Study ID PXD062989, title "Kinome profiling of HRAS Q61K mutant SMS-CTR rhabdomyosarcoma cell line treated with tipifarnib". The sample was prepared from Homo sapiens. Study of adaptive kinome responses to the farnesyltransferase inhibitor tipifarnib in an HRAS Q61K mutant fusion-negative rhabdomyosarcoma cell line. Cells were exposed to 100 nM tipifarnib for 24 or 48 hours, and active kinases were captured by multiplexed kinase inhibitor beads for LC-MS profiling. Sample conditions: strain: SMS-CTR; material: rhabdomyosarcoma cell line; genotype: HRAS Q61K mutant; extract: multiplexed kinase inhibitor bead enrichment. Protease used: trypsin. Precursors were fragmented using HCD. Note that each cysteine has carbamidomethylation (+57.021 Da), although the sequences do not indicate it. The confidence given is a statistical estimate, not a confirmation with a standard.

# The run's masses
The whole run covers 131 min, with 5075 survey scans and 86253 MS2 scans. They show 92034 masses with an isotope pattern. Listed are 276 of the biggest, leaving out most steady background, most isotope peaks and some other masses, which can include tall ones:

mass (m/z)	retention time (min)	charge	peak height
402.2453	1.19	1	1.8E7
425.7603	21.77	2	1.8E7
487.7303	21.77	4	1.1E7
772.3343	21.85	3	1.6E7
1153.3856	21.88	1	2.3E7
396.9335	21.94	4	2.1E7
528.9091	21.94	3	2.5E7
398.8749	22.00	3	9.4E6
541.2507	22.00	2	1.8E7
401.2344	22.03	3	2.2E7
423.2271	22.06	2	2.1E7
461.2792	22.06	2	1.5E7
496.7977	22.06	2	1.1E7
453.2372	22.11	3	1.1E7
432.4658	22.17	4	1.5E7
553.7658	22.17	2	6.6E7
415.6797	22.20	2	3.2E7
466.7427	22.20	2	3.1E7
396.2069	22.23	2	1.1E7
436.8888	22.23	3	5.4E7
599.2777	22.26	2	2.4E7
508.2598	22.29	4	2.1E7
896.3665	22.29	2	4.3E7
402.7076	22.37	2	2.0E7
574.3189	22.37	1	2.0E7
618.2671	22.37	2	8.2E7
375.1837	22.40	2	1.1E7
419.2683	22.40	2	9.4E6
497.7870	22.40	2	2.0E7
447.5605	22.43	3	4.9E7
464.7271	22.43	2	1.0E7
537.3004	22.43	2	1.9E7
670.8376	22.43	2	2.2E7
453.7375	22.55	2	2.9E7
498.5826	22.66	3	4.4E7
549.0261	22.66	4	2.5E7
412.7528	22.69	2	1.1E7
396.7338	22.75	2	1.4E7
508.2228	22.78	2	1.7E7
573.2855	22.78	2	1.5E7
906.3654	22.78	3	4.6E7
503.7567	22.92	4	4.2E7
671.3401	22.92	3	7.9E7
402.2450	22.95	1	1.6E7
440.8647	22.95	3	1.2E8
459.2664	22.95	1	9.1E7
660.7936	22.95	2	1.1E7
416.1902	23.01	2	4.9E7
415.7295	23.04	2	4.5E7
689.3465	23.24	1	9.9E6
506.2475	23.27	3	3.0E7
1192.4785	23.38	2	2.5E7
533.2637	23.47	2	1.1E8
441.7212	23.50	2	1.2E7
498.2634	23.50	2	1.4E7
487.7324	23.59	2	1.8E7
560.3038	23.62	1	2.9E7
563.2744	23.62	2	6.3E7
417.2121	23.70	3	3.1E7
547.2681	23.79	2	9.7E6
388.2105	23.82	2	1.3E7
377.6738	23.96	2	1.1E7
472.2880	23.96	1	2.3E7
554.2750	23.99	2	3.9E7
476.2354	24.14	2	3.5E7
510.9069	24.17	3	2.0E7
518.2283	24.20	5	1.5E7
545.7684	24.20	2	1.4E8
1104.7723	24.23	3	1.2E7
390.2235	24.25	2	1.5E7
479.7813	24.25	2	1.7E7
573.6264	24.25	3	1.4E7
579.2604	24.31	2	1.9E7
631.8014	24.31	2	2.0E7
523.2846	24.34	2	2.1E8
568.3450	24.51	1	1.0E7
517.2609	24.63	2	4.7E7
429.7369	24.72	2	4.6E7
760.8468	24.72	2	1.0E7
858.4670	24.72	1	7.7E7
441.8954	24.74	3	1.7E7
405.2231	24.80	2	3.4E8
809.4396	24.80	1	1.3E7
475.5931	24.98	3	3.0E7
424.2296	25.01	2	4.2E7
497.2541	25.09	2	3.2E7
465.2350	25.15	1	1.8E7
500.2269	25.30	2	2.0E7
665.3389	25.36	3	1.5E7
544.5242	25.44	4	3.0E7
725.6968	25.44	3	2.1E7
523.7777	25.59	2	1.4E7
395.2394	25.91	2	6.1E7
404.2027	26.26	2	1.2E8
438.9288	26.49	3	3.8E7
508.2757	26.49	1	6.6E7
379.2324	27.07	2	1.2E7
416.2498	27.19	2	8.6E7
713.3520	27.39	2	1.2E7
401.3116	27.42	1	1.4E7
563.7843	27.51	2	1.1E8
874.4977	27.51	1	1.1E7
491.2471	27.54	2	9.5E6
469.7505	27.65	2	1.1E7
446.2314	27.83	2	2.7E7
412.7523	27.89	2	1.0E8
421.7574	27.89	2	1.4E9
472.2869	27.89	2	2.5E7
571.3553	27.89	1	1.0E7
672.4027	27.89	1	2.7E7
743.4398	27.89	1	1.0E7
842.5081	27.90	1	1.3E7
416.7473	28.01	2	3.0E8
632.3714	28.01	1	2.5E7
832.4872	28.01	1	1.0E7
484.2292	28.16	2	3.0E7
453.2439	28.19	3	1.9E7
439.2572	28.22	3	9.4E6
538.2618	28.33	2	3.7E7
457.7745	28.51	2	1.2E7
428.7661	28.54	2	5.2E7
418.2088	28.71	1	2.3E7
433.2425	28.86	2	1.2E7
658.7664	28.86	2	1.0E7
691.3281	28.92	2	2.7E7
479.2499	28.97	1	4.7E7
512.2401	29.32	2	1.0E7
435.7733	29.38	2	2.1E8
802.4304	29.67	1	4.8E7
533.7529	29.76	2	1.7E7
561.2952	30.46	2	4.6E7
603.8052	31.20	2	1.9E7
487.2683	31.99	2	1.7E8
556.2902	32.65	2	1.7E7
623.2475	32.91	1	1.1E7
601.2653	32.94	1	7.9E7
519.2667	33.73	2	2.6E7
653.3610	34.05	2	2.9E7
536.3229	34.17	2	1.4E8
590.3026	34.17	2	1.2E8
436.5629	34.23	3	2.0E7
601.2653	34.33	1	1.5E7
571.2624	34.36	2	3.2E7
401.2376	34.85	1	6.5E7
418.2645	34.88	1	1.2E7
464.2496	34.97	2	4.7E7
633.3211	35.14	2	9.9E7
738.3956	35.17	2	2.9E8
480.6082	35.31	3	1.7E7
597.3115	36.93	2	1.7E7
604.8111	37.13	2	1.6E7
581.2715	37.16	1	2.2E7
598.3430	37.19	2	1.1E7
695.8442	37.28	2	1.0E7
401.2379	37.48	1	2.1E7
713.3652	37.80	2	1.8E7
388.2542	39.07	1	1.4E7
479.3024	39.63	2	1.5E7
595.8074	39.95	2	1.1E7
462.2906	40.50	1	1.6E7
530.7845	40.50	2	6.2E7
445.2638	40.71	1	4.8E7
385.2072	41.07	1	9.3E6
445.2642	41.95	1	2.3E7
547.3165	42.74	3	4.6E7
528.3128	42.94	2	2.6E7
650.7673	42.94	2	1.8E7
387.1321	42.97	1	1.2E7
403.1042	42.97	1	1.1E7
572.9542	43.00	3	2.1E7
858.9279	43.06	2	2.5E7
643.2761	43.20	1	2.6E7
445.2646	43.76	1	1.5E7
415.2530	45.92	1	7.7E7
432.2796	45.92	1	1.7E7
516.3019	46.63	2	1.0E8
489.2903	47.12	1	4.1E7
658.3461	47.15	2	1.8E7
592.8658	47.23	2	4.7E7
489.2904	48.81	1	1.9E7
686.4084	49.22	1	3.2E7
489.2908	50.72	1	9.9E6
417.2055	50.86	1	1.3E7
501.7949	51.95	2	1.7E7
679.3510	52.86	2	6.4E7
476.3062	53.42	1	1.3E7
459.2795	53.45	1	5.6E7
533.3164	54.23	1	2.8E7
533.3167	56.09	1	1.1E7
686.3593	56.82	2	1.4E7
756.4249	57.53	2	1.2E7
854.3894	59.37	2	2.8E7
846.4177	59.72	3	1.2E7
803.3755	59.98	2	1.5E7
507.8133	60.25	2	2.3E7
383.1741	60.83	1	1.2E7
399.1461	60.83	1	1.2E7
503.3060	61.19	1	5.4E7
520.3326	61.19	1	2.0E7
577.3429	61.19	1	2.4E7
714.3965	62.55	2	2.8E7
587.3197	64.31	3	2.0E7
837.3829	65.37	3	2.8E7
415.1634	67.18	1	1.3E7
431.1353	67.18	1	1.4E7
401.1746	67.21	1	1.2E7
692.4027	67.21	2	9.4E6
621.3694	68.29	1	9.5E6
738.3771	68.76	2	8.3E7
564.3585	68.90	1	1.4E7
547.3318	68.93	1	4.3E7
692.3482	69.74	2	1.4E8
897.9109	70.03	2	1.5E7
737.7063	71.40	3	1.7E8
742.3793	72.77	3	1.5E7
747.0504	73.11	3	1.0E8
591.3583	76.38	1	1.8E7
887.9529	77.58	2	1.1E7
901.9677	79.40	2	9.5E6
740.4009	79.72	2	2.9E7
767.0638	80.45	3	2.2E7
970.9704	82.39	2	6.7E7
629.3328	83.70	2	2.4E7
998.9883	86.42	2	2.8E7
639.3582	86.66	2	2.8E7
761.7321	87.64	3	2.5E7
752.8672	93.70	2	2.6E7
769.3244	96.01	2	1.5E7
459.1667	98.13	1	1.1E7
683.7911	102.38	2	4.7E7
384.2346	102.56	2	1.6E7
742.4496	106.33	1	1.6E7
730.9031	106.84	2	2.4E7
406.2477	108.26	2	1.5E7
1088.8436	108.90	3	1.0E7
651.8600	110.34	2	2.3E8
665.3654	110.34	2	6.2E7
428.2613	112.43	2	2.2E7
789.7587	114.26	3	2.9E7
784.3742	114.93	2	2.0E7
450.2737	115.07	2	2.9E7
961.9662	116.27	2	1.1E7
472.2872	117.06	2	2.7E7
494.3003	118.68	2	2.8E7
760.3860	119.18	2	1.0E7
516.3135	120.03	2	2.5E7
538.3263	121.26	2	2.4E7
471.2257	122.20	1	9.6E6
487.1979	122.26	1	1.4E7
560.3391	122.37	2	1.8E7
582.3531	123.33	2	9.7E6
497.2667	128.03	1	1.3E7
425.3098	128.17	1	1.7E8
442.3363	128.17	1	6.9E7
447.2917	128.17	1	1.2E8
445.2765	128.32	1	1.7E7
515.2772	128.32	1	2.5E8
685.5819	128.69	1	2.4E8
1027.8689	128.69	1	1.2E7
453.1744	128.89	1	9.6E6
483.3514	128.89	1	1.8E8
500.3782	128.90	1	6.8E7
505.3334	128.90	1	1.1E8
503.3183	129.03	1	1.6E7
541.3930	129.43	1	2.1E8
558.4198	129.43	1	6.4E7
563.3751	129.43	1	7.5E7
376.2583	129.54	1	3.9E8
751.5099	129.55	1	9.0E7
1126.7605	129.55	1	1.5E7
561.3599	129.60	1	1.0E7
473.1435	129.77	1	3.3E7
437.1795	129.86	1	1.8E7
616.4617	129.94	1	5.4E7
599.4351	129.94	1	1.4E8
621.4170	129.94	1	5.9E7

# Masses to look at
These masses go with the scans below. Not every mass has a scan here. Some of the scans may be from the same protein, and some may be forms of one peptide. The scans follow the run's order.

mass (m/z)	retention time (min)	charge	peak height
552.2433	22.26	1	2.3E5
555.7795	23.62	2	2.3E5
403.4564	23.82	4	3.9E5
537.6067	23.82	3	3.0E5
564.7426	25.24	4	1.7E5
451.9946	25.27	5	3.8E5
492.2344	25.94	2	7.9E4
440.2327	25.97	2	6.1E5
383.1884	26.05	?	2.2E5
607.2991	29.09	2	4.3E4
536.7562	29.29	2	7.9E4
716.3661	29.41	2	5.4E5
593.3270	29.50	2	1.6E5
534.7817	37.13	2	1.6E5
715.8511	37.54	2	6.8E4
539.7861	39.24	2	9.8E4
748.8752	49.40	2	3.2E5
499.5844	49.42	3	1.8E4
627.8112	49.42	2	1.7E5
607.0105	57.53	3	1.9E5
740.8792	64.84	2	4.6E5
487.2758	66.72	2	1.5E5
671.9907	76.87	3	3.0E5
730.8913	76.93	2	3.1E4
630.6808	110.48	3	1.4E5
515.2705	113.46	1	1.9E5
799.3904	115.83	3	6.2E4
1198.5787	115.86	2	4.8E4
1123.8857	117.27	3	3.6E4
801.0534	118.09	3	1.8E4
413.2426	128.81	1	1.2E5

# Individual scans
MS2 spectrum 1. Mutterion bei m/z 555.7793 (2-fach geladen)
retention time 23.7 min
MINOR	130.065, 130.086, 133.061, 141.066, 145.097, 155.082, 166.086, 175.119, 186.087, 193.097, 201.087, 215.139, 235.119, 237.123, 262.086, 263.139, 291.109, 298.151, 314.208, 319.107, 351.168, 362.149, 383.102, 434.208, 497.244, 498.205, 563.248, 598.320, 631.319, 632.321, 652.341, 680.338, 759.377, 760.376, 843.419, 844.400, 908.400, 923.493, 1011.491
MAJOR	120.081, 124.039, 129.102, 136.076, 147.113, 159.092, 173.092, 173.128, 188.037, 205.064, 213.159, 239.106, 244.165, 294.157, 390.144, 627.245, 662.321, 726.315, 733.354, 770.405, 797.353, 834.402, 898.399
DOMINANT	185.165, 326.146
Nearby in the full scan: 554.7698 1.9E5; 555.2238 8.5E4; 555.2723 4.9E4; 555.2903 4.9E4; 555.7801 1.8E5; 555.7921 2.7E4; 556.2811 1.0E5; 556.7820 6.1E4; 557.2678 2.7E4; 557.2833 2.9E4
Identified fragments: 147.113 -> y1, 351.168 -> y3, 498.205 -> y4, 627.245 -> y5, 726.315 -> y6, 797.353 -> y7, 898.399 -> y8, 1011.491 -> y9, 213.159 -> b2, 314.208 -> b3, 129.102 -> y1-H2O, 130.086 -> y1-NH3, 434.208 -> y4-CH4SO, 563.248 -> y5-CH4SO, 662.321 -> y6-CH4SO, 733.354 -> y7-CH4SO, 834.402 -> y8-CH4SO, 497.244 -> y9-H2O++, 185.165 -> a2
First choice: VLTAVEM[Oxidation]GM[Oxidation]K
Estimated confidence: high, 99%

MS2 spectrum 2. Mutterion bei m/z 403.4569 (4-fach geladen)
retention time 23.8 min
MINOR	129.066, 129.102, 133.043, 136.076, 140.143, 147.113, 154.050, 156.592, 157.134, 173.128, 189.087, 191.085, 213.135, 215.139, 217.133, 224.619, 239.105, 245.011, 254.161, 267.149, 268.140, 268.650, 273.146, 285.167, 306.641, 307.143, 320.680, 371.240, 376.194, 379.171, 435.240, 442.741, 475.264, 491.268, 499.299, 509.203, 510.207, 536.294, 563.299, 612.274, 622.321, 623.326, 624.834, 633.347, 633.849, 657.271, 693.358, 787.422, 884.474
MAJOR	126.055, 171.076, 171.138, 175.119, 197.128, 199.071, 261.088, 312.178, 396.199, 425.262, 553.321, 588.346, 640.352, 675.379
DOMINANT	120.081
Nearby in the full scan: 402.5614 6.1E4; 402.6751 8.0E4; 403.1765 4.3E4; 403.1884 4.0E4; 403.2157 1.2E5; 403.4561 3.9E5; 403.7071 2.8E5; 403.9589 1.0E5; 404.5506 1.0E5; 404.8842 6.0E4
Identified fragments: 175.119 -> y1, 312.178 -> y2, 156.592 -> y2++, 425.262 -> y3, 213.135 -> y3++, 553.321 -> y4, 640.352 -> y5, 320.680 -> y5++, 787.422 -> y6, 884.474 -> y7, 442.741 -> y7++, 491.268 -> y8++, 633.347 -> y10++, 536.294 -> y4-NH3, 268.650 -> y4-NH3++, 623.326 -> y5-NH3, 624.834 -> y10-NH3++, 199.071 -> b2-H2O, 612.274 -> b5-H2O, 306.641 -> b5-H2O++, 189.087 -> a2, 254.161 -> int RP, 285.167 -> int QR, 120.081 -> imm. F, 633.849 -> y10++ isotope
First choice: ESEQRPPFSQLHR
Estimated confidence: high, 99%

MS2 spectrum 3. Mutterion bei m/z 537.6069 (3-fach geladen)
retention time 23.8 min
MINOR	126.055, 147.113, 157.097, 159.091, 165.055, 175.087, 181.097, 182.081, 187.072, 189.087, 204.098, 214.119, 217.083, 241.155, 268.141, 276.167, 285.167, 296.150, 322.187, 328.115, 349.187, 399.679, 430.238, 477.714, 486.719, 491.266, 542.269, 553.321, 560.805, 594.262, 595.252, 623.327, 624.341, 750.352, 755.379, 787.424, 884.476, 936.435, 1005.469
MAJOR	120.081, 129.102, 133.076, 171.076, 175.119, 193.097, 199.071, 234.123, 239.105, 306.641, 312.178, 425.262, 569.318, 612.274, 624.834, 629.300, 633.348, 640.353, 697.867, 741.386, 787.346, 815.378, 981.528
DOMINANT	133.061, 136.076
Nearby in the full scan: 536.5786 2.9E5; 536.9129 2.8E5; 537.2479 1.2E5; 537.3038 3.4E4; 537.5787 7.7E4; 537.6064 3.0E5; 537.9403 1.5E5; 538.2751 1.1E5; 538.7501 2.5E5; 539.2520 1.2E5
Same neutral mass as scan 2, in a different charge state and at about the same time. Recurring here: scan 2's y2, y3, y4, y5, y6, y7, y8++ and y10++.
Identified fragments: 175.119 -> y1, 312.178 -> y2, 425.262 -> y3, 553.321 -> y4, 640.353 -> y5, 787.424 -> y6, 884.476 -> y7, 981.528 -> y8, 491.266 -> y8++, 569.318 -> y9++, 633.348 -> y10++, 697.867 -> y11++, 741.386 -> y12++, 217.083 -> b2, 623.327 -> y5-NH3, 560.805 -> y9-NH3++, 624.341 -> y10-H2O++, 624.834 -> y10-NH3++, 199.071 -> b2-H2O, 328.115 -> b3-H2O, 612.274 -> b5-H2O, 306.641 -> b5-H2O++, 189.087 -> a2, 285.167 -> int QR, 120.081 -> imm. F
First choice: ESEQRPPFSQLHR
Estimated confidence: high, 99%

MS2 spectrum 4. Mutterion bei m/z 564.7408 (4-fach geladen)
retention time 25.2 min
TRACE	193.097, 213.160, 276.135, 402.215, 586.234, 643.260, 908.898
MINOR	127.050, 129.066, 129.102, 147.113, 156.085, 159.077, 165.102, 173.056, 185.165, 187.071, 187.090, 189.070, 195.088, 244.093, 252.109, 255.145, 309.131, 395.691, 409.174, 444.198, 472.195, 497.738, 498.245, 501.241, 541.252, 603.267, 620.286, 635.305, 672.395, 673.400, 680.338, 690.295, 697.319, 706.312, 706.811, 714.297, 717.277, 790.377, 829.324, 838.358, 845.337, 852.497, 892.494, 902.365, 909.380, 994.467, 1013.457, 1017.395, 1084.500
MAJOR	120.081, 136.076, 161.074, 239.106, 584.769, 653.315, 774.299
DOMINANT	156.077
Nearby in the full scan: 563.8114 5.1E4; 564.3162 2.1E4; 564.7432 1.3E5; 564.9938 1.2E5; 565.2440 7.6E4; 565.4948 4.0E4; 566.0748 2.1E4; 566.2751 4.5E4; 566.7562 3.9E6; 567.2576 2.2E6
Identified fragments: 156.077 -> y1, 255.145 -> y2, 402.215 -> y3, 653.315 -> y6, 790.377 -> y7, 395.691 -> y7++, 994.467 -> y9, 497.738 -> y9++, 541.252 -> y10++, 584.769 -> y11++, 620.286 -> y12++, 706.312 -> y14++, 908.898 -> y19++, 189.070 -> b2, 717.277 -> b8, 774.299 -> b9, 845.337 -> b10, 902.365 -> b11, 1017.395 -> b12, 161.074 -> a2, 129.066 -> int GA, 159.077 -> int AS, 173.056 -> int GD, 187.071 -> int DA, 195.088 -> int GH, 244.093 -> int AGD, 252.109 -> int GGH, 309.131 -> int GGHG, 120.081 -> imm. F, 136.076 -> imm. Y, 706.811 -> y14++ isotope
First choice: GMGGHGYGGAGDASSGFHGGHFVH
Estimated confidence: high, 99%

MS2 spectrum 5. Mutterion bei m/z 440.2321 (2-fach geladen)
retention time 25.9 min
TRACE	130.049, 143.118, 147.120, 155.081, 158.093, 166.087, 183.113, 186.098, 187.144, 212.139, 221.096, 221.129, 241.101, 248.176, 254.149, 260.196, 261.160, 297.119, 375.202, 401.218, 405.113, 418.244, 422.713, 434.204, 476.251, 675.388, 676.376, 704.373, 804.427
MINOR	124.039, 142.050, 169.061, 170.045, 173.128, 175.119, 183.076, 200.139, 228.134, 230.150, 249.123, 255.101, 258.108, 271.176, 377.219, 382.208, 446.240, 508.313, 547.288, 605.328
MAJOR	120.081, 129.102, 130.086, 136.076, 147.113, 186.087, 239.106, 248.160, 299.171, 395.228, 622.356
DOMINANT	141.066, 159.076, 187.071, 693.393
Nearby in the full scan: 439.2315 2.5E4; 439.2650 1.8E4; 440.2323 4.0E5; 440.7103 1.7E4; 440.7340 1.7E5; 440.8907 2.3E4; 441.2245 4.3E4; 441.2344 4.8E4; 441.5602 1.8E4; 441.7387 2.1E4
Identified fragments: 147.113 -> y1, 248.160 -> y2, 395.228 -> y3, 508.313 -> y4, 622.356 -> y5, 693.393 -> y6, 187.071 -> b2, 258.108 -> b3, 129.102 -> y1-H2O, 130.086 -> y1-NH3, 230.150 -> y2-H2O, 377.219 -> y3-H2O, 605.328 -> y5-NH3, 675.388 -> y6-H2O, 804.427 -> y7-H2O, 169.061 -> b2-H2O, 159.076 -> a2, 158.093 -> int AN-CO, 186.087 -> int AN, 200.139 -> int NI-CO, 221.129 -> int FT-CO, 228.134 -> int NI, 249.123 -> int FT, 261.160 -> int IF, 299.171 -> int ANI, 375.202 -> int NIF, 446.240 -> int ANIF, 476.251 -> int NIFT, 120.081 -> imm. F
First choice: GEANIFTK
Estimated confidence: high, 99%

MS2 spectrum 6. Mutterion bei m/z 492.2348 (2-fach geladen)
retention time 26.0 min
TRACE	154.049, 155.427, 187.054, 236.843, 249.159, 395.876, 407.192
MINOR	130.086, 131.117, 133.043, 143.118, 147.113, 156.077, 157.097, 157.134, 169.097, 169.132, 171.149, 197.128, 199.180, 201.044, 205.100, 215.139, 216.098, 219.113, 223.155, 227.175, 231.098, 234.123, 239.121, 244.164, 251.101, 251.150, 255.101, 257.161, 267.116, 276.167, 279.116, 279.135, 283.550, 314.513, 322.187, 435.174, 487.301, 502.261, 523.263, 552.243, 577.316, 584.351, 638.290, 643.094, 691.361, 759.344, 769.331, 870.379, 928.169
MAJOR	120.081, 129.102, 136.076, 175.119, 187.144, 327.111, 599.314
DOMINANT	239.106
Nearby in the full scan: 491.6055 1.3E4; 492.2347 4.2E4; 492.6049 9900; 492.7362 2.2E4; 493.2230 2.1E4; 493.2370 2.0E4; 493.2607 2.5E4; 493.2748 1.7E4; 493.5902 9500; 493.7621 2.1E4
Identified fragments: 175.119 -> y1, 523.263 -> y4, 638.290 -> y5, 769.331 -> y6, 870.379 -> y7, 215.139 -> b2, 197.128 -> b2-H2O, 187.144 -> a2, 136.076 -> imm. Y
First choice: LTMDYQGR
Estimated confidence: high, 99%

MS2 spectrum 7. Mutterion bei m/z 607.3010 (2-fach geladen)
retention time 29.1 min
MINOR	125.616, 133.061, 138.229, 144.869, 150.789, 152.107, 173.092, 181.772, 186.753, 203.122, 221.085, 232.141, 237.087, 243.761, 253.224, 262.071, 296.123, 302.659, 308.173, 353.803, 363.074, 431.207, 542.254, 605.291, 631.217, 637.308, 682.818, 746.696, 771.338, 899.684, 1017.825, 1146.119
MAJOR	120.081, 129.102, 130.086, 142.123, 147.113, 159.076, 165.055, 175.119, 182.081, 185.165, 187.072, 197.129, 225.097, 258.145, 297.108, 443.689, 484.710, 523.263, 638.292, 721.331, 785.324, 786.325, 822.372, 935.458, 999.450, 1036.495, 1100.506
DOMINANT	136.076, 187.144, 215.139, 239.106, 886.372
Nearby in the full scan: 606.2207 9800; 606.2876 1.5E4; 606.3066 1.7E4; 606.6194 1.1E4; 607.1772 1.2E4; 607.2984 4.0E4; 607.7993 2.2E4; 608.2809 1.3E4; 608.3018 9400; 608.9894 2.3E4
Compared with scan 6, the neutral mass is about 230.13 Da heavier. Recurring here: scan 6's b2, y1, y4 and y5. Shifted by that mass: that scan's y6 to 999.450 (y8 here), y7 to 1100.506 (y9 here).
Identified fragments: 175.119 -> y1, 232.141 -> y2, 523.263 -> y4, 638.292 -> y5, 785.324 -> y6, 886.372 -> y7, 443.689 -> y7++, 999.450 -> y8, 1100.506 -> y9, 215.139 -> b2, 721.331 -> y6-CH4SO, 822.372 -> y7-CH4SO, 935.458 -> y8-CH4SO, 197.129 -> b2-H2O, 187.144 -> a2, 136.076 -> imm. Y
First choice: ITLTM[Oxidation]DYQGR
Estimated confidence: high, 99%

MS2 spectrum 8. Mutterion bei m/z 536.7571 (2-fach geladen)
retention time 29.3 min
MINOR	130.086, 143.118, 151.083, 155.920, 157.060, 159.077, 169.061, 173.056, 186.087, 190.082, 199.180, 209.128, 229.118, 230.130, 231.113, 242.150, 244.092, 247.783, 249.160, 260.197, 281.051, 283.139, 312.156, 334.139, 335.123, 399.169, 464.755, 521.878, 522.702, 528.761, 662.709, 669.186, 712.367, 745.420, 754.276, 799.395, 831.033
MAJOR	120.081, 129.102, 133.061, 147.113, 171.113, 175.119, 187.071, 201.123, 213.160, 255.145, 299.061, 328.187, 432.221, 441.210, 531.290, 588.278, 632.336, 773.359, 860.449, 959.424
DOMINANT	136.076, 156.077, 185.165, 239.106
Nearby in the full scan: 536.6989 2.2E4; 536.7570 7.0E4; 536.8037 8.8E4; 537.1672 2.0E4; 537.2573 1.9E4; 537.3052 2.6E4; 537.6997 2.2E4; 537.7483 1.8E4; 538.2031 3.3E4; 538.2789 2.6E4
Identified fragments: 156.077 -> y1, 255.145 -> y2, 441.210 -> y4, 588.278 -> y5, 773.359 -> y7, 959.424 -> y9, 171.113 -> b2, 143.118 -> a2, 244.092 -> int GEG, 334.139 -> int FGE, 120.081 -> imm. F
First choice: LGEGQFGEVH
Estimated confidence: high, 99%

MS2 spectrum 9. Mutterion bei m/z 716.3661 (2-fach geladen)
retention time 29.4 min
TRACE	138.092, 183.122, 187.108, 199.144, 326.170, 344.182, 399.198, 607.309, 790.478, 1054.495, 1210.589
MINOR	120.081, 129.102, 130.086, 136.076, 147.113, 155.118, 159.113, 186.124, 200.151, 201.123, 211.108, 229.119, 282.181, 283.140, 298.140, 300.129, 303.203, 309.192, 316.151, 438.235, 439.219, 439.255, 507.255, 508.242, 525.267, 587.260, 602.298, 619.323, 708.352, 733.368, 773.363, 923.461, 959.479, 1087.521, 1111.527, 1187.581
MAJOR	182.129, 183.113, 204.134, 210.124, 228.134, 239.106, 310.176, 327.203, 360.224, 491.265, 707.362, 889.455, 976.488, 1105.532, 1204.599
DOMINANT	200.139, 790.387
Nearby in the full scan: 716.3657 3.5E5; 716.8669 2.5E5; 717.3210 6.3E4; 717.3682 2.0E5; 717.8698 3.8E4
Identified fragments: 147.113 -> y1, 204.134 -> y2, 303.203 -> y3, 360.224 -> y4, 491.265 -> y5, 619.323 -> y6, 733.368 -> y7, 790.387 -> y8, 889.455 -> y9, 976.488 -> y10, 1105.532 -> y11, 1204.599 -> y12, 228.134 -> b2, 327.203 -> b3, 129.102 -> y1-H2O, 130.086 -> y1-NH3, 186.124 -> y2-H2O, 187.108 -> y2-NH3, 602.298 -> y6-NH3, 773.363 -> y8-NH3, 1087.521 -> y11-H2O, 1187.581 -> y12-NH3, 210.124 -> b2-H2O, 211.108 -> b2-NH3, 309.192 -> b3-H2O, 310.176 -> b3-NH3, 438.235 -> b4-H2O, 439.219 -> b4-NH3, 525.267 -> b5-H2O, 923.461 -> b9-H2O, 1054.495 -> b10-H2O, 1111.527 -> b11-H2O, 1210.589 -> b12-H2O, 200.139 -> a2, 707.362 -> p-H2O++, 199.144 -> int VV, 201.123 -> int VE-CO, 229.119 -> int VE, 298.140 -> int VES-H2O, 300.129 -> int GNQ, 316.151 -> int VES, 399.198 -> int VGNQ
First choice: QVVESVGNQMGVGK
Estimated confidence: high, 99%

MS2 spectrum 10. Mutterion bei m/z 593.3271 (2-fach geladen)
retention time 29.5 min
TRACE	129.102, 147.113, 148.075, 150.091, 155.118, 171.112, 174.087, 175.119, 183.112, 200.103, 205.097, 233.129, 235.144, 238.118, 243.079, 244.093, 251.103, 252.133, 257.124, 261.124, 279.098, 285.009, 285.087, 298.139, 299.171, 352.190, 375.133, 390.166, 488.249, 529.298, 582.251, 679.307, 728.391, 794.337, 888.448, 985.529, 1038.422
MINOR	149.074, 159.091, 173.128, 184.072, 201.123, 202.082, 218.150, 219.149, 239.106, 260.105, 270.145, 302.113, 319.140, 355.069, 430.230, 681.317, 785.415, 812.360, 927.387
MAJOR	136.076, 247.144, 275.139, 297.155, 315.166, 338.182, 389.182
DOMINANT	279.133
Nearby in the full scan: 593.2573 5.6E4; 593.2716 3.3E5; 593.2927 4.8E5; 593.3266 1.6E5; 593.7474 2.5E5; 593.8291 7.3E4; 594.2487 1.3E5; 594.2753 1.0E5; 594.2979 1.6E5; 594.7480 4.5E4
Identified fragments: 147.113 -> y1, 218.150 -> y2, 430.230 -> y4, 728.391 -> y7, 785.415 -> y8, 985.529 -> y10, 201.123 -> b2, 529.298 -> b6, 129.102 -> y1-H2O, 315.166 -> y3-H2O, 183.112 -> b2-H2O, 270.145 -> b3-H2O, 173.128 -> a2
First choice: LSSLGAQVPDAK
Estimated confidence: high, 99%

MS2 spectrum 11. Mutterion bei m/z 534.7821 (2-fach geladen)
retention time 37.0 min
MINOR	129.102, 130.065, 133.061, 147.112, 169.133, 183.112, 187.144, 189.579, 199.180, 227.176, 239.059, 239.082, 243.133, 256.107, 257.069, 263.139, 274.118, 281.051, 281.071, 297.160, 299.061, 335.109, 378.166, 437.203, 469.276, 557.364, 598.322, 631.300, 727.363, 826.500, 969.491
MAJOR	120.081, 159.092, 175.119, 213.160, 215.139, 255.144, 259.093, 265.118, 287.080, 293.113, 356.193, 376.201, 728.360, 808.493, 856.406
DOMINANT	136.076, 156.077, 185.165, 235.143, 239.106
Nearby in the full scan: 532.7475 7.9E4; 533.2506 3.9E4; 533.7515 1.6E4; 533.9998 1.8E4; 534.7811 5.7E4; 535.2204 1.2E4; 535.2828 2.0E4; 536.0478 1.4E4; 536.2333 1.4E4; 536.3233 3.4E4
Identified fragments: 156.077 -> y1, 255.144 -> y2, 356.193 -> y3, 469.276 -> y4, 235.143 -> y4++, 598.322 -> y5, 727.363 -> y6, 856.406 -> y7, 969.491 -> y8, 213.160 -> b2, 185.165 -> a2
First choice: VLEEELTVH
Estimated confidence: high, 99%

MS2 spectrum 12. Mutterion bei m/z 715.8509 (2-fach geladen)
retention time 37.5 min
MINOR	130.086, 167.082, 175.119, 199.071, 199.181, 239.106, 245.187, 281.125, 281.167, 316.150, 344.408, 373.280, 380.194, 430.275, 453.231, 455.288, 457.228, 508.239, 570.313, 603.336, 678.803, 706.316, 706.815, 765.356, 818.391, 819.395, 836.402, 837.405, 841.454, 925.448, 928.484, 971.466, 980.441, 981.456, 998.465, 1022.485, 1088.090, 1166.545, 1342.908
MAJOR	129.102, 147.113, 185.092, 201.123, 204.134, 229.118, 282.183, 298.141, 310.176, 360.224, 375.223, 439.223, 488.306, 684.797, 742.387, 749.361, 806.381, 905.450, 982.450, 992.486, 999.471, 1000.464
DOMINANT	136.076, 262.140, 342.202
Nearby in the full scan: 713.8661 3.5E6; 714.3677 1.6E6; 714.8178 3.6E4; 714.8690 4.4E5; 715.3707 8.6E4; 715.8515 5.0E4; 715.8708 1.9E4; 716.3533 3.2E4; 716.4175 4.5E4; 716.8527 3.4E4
Against scan 9, this peptide measures about 1.03 Da lighter. Recurring here: that scan's y1, y2 and y4.
Identified fragments: 147.113 -> y1, 204.134 -> y2, 360.224 -> y4, 749.361 -> y7, 806.381 -> y8, 905.450 -> y9, 453.231 -> y9++, 992.486 -> y10, 310.176 -> b3, 439.223 -> b4, 129.102 -> y1-H2O, 130.086 -> y1-NH3, 742.387 -> y8-CH4SO, 841.454 -> y9-CH4SO, 928.484 -> y10-CH4SO, 508.239 -> b5-H2O, 282.183 -> a3, 298.141 -> int VES-H2O, 316.150 -> int VES
First choice: [Gln->pyro-Glu]-QVVESVGNQM[Oxidation]GVGK
Estimated confidence: high, 99%

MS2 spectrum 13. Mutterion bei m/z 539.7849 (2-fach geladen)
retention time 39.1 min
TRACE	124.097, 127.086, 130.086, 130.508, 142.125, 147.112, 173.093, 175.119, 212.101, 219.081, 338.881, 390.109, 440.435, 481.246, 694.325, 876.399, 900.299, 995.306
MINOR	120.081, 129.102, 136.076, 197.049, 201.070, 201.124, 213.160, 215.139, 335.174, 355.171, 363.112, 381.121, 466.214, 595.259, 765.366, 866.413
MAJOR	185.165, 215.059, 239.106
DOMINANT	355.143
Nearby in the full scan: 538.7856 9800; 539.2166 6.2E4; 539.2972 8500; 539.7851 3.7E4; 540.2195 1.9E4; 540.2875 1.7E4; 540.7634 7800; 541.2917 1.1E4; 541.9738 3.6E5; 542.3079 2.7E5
Compared with scan 1, this peptide measures about 31.99 Da lighter. The peaks in common include scan 1's b2 and y1. Shifted by that mass: that scan's y4 to 466.214, y5 to 595.259, y6 to 694.325, y7 to 765.366, y8 to 866.413.
Identified fragments: 147.112 -> y1, 335.174 -> y3, 466.214 -> y4, 595.259 -> y5, 694.325 -> y6, 765.366 -> y7, 866.413 -> y8, 213.160 -> b2, 129.102 -> y1-H2O, 130.086 -> y1-NH3, 481.246 -> y9-H2O++, 185.165 -> a2
First choice: VLTAVEMGMK
Estimated confidence: high, 99%

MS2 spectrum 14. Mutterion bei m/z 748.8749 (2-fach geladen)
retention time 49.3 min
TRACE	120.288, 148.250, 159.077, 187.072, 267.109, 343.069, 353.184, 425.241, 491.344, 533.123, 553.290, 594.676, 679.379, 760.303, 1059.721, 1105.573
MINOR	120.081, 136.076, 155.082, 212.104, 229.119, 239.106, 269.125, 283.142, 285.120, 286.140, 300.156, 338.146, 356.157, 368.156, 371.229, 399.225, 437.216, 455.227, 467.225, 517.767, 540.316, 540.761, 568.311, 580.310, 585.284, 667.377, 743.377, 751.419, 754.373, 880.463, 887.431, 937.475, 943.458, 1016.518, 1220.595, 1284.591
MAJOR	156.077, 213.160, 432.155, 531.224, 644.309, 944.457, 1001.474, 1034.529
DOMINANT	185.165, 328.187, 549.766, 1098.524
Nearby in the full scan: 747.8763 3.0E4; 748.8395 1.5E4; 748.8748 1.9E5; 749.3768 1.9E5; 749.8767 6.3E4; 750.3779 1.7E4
Identified fragments: 156.077 -> y1, 285.120 -> y2, 432.155 -> y3, 531.224 -> y4, 644.309 -> y5, 743.377 -> y6, 887.431 -> y8, 944.457 -> y9, 1001.474 -> y10, 1098.524 -> y11, 549.766 -> y11++, 585.284 -> y12++, 1284.591 -> y13, 213.160 -> b2, 328.187 -> b3, 399.225 -> b4, 754.373 -> b9, 267.109 -> y2-H2O, 368.156 -> y3-CH4SO, 467.225 -> y4-CH4SO, 580.310 -> y5-CH4SO, 679.379 -> y6-CH4SO, 937.475 -> y10-CH4SO, 1034.529 -> y11-CH4SO, 517.767 -> y11-CH4SO++, 540.761 -> y11-H2O++, 553.290 -> y12-CH4SO++, 1220.595 -> y13-CH4SO, 185.165 -> a2, 371.229 -> a4, 155.082 -> int PG, 159.077 -> int DA-CO, 187.072 -> int DA, 212.104 -> int PGG, 229.119 -> int LD, 269.125 -> int PGGG, 283.142 -> int APGG, 300.156 -> int LDA, 356.157 -> int PGGGS, 455.227 -> int PGGGSV
First choice: VLDAPGGGSVLVM[Oxidation]EH
Estimated confidence: high, 99%

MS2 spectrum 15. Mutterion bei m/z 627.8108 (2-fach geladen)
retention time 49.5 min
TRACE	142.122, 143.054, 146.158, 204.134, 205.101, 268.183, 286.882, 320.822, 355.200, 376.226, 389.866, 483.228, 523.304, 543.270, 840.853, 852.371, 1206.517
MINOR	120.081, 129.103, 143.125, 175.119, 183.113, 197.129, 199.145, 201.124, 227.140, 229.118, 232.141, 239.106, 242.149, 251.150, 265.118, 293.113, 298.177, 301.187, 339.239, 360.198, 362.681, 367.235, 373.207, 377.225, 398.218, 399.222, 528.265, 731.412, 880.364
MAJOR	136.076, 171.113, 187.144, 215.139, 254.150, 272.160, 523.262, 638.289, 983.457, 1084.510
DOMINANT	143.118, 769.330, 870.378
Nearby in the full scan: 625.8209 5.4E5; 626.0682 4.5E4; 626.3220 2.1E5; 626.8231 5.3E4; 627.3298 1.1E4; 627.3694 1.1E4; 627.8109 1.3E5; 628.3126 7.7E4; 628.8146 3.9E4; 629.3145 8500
Relative to scan 6, the neutral mass is about 271.15 Da heavier. Shared peaks include that scan's y1, y4, y5, y6 and y7.
Identified fragments: 175.119 -> y1, 232.141 -> y2, 360.198 -> y3, 523.262 -> y4, 638.289 -> y5, 769.330 -> y6, 870.378 -> y7, 983.457 -> y8, 1084.510 -> y9, 171.113 -> b2, 272.160 -> b3, 852.371 -> y7-H2O, 483.228 -> y8-H2O++, 254.150 -> b3-H2O, 367.235 -> b4-H2O, 143.118 -> a2, 187.144 -> int IT-CO, 197.129 -> int IT-H2O, 215.139 -> int IT, 136.076 -> imm. Y
First choice: GITLTMDYQGR
Estimated confidence: high, 99%

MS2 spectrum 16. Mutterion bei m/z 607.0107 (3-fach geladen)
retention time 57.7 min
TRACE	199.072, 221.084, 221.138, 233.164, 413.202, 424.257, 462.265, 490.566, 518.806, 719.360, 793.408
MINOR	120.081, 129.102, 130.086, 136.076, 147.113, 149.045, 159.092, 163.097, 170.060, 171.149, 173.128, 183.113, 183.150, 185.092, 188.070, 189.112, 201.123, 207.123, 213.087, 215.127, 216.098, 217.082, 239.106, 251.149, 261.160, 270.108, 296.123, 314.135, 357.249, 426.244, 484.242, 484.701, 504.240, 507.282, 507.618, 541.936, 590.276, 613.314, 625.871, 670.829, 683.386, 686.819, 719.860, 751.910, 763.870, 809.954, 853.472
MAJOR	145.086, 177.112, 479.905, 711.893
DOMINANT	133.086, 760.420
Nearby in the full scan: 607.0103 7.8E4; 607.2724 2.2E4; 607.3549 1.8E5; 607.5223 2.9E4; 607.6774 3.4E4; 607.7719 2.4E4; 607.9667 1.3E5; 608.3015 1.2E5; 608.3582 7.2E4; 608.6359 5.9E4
Identified fragments: 426.244 -> y4, 462.265 -> y8++, 518.806 -> y9++, 625.871 -> y11++, 683.386 -> y12++, 711.893 -> y13++, 760.420 -> y14++, 507.282 -> y14+++, 809.954 -> y15++, 853.472 -> y16++, 201.123 -> b2, 793.408 -> y7-NH3, 751.910 -> y14-NH3++, 183.113 -> b2-H2O, 173.128 -> a2, 270.108 -> int PGD, 484.242 -> int PGDTI, 507.618 -> y14+++ isotope
First choice: LSVPGDTILINNRPGPR
Estimated confidence: high, 99%

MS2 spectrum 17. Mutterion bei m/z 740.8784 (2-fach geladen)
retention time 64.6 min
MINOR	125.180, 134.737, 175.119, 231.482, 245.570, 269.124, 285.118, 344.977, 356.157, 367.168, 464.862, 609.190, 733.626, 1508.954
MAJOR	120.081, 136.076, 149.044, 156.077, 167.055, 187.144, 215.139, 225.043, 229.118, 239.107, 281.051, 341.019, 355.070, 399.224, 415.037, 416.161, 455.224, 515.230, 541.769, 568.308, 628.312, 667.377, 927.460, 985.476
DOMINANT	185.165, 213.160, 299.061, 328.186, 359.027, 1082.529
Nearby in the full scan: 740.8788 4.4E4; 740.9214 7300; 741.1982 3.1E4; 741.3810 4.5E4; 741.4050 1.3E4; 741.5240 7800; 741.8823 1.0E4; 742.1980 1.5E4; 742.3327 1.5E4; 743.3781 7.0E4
Against scan 14, this peptide measures about 15.99 Da lighter. Shared peaks include that scan's b2, b3, b4, y1 and y2. Shifted by that mass: that scan's y3 to 416.161, y4 to 515.230, y5 to 628.312, y10 to 985.476, y11 to 1082.529.
Identified fragments: 156.077 -> y1, 285.118 -> y2, 416.161 -> y3, 515.230 -> y4, 628.312 -> y5, 985.476 -> y10, 1082.529 -> y11, 541.769 -> y11++, 213.160 -> b2, 328.186 -> b3, 399.224 -> b4, 185.165 -> a2, 229.118 -> int LD, 269.124 -> int PGGG, 356.157 -> int PGGGS, 455.224 -> int PGGGSV
First choice: VLDAPGGGSVLVMEH
Estimated confidence: high, 99%

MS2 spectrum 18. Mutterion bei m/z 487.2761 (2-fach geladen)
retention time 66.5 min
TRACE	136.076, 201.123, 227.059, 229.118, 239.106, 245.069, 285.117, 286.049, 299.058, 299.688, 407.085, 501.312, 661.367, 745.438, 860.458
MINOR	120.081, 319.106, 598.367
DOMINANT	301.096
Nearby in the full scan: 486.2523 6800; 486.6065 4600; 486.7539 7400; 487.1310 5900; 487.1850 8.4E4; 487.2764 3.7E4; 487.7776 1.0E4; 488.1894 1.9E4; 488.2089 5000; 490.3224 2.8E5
Identified fragments: 501.312 -> y4, 598.367 -> y5, 299.688 -> y5++, 745.438 -> y6, 860.458 -> y7, 229.118 -> b2, 201.123 -> a2, 120.081 -> imm. F
First choice: LDFPLNVR
Estimated confidence: fairly high, 90%

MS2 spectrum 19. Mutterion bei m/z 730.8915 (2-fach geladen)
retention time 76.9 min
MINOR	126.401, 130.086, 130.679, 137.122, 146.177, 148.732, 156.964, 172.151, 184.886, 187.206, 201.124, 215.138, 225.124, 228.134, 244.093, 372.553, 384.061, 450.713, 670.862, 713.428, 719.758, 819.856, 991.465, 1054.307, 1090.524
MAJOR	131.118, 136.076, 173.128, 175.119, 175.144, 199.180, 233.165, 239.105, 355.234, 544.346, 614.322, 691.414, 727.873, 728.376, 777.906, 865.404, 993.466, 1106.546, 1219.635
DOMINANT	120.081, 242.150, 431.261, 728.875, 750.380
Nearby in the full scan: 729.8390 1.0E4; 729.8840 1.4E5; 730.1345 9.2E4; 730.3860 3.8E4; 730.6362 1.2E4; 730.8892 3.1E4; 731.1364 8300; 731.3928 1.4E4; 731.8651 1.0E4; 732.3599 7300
Identified fragments: 175.119 -> y1, 750.380 -> y6, 865.404 -> y7, 993.466 -> y8, 1106.546 -> y9, 1219.635 -> y10, 242.150 -> b2, 355.234 -> b3, 225.124 -> b2-NH3, 136.076 -> imm. Y
First choice: LQLLQDPESYVR
Estimated confidence: high, 99%

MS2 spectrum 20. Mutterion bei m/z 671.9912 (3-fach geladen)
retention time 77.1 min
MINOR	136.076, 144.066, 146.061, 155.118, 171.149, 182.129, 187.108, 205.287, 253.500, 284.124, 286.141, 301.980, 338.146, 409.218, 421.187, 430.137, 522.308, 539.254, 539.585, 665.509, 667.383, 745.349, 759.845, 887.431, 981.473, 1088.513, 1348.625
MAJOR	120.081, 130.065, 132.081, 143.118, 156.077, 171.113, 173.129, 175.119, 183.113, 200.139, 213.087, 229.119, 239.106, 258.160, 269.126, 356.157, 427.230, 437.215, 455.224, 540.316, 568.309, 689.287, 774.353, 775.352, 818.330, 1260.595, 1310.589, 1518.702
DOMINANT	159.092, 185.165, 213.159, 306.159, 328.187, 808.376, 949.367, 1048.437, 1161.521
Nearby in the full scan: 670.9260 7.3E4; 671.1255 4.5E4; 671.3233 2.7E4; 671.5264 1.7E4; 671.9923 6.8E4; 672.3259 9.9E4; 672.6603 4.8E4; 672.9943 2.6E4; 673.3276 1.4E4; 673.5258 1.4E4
Against scan 17, this peptide measures about 533.21 Da heavier. Recurring here: that scan's b2 and b3. Moved by the same mass: scan 17's y1 to 689.287 (y5 here), y2 to 818.330 (y6 here), y3 to 949.367 (y7 here), y4 to 1048.437 (y8 here), y5 to 1161.521 (y9 here).
Identified fragments: 175.119 -> y1, 306.159 -> y2, 421.187 -> y3, 689.287 -> y5, 818.330 -> y6, 949.367 -> y7, 1048.437 -> y8, 1161.521 -> y9, 1260.595 -> y10, 759.845 -> y14++, 808.376 -> y15++, 213.159 -> b2, 328.187 -> b3, 185.165 -> a2, 187.108 -> int SV, 229.119 -> int LD, 269.126 -> int PGGG, 284.124 -> int DAP, 356.157 -> int PGGGS, 455.224 -> int PGGGSV
First choice: VLDAPGGGSVLVMEHMDMR
Estimated confidence: high, 99%

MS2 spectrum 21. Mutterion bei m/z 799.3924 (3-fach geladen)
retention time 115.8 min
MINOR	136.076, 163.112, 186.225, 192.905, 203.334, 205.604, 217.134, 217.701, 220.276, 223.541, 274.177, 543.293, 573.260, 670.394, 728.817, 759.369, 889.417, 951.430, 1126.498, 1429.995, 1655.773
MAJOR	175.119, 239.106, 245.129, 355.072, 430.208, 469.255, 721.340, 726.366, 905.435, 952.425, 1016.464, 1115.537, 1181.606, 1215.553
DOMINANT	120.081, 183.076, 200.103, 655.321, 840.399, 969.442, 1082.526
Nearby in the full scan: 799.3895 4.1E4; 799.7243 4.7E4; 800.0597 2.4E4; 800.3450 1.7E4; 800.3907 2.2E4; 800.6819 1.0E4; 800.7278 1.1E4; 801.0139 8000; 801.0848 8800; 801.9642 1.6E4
Identified fragments: 175.119 -> y1, 469.255 -> y3, 655.321 -> y5, 840.399 -> y7, 969.442 -> y8, 1082.526 -> y9, 200.103 -> b2, 1215.553 -> b11, 951.430 -> y8-H2O, 183.076 -> b2-NH3, 217.134 -> int PF-CO, 245.129 -> int PF, 430.208 -> int QPFG, 543.293 -> int PFGQL, 120.081 -> imm. F
First choice: AQPFGQLTDEQVIENAGEFFR
Estimated confidence: fairly high, 90%

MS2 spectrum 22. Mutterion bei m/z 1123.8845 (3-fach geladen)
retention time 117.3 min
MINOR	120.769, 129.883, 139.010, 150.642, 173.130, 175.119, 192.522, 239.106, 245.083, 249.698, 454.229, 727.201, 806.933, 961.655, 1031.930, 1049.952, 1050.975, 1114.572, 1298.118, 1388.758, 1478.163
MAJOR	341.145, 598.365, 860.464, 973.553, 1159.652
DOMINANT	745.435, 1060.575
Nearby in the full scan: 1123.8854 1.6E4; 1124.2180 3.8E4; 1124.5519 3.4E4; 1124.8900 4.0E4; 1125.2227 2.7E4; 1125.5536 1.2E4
Compared with scan 18, the neutral mass is about 2396.09 Da heavier. Recurring here: that scan's y5, y6 and y7.
Identified fragments: 175.119 -> y1, 598.365 -> y5, 745.435 -> y6, 860.464 -> y7, 973.553 -> y8, 1060.575 -> y9, 1159.652 -> y10, 806.933 -> y14++, 341.145 -> int PQD, 454.229 -> int PQDL
First choice: LGEGQFGEVHLCEVDSPQDLVSLDFPLNVR
Estimated confidence: fairly high, 90%

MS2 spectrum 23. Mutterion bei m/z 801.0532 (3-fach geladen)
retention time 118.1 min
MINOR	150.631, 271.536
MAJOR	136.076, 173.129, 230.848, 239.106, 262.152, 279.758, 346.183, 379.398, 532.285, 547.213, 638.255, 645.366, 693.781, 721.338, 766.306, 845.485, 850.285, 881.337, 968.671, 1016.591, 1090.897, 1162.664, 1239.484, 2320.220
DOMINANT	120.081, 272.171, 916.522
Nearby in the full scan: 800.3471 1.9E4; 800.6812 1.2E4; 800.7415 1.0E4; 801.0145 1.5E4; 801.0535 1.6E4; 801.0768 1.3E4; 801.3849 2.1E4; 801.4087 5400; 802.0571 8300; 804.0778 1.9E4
Identified fragments: 262.152 -> y2, 532.285 -> y5, 645.366 -> y6, 845.485 -> y8, 916.522 -> y9, 1162.664 -> y11, 638.255 -> b7, 766.306 -> b8, 881.337 -> b9, 1239.484 -> b12, 693.781 -> b13++, 547.213 -> b11-H2O++, 120.081 -> imm. F
First choice: DGHADAAQDTEQFVATVLQAASR
Estimated confidence: fairly high, 90%

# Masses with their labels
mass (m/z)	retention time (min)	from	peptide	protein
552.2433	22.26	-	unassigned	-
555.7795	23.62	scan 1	VLTAVEM[Oxidation]GM[Oxidation]K	RIOK2
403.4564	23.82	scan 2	ESEQRPPFSQLHR	DDR1
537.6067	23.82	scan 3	ESEQRPPFSQLHR	DDR1
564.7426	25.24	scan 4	GMGGHGYGGAGDASSGFHGGHFVH	HNRNPH3
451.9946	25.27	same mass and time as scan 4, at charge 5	GMGGHGYGGAGDASSGFHGGHFVH	HNRNPH3
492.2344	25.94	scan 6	LTMDYQGR	HNRNPH3
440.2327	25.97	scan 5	GEANIFTK	RIOK2
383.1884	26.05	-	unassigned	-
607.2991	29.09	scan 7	ITLTM[Oxidation]DYQGR	HNRNPH3
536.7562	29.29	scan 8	LGEGQFGEVH	DDR1 (or a close relative)
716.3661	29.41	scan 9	QVVESVGNQMGVGK	RIOK2
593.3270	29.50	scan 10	LSSLGAQVPDAK	RPN2
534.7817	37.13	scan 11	VLEEELTVH	DDR1
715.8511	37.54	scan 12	[Gln->pyro-Glu]-QVVESVGNQM[Oxidation]GVGK	RIOK2
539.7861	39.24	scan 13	VLTAVEMGMK	RIOK2
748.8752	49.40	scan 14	VLDAPGGGSVLVM[Oxidation]EH	FN3KRP
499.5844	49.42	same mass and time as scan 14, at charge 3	VLDAPGGGSVLVM[Oxidation]EH	FN3KRP
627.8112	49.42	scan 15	GITLTMDYQGR	HNRNPH3
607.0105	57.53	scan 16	LSVPGDTILINNRPGPR	DDR1
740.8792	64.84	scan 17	VLDAPGGGSVLVMEH	FN3KRP
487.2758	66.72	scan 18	LDFPLNVR	DDR1
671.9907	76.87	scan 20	VLDAPGGGSVLVMEHMDMR	FN3KRP
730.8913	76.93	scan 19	LQLLQDPESYVR	BRAT1
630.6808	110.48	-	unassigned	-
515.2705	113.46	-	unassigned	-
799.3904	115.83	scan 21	AQPFGQLTDEQVIENAGEFFR	DDR1
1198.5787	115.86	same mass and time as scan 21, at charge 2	AQPFGQLTDEQVIENAGEFFR	DDR1
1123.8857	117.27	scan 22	LGEGQFGEVHLCEVDSPQDLVSLDFPLNVR	DDR1
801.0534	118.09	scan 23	DGHADAAQDTEQFVATVLQAASR	BRAT1
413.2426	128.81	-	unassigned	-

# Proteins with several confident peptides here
- Scans 1, 5, 9, 12 and 13: 3 peptides of Serine/threonine-protein kinase RIO2 (RIOK2, Q9BVS4). These scans cover residues 19-28, 92-105 and 524-531 of its 552 residues.
- Scans 2, 3, 8, 11, 16, 18, 21 and 22: 7 peptides of Epithelial discoidin domain-containing receptor 1 (DDR1, Q08345). These scans cover residues 454-479, 616-645, 842-862 and 891-903 of its 913 residues. 1 of the peptides could also come from a close relative.
- Scans 4, 6, 7 and 15: 4 peptides of Heterogeneous nuclear ribonucleoprotein H3 (HNRNPH3, P31942). These scans cover residues 45-55 and 175-198 of its 346 residues.
- Scans 14, 17 and 20: 2 peptides of Ketosamine-3-kinase (FN3KRP, Q9HA64). These scans cover residues 76-94 of its 309 residues.
- Scans 19 and 23: 2 peptides of Integrator complex assembly factor BRAT1 (BRAT1, Q6PJG6). These scans cover residues 551-562 and 622-644 of its 821 residues.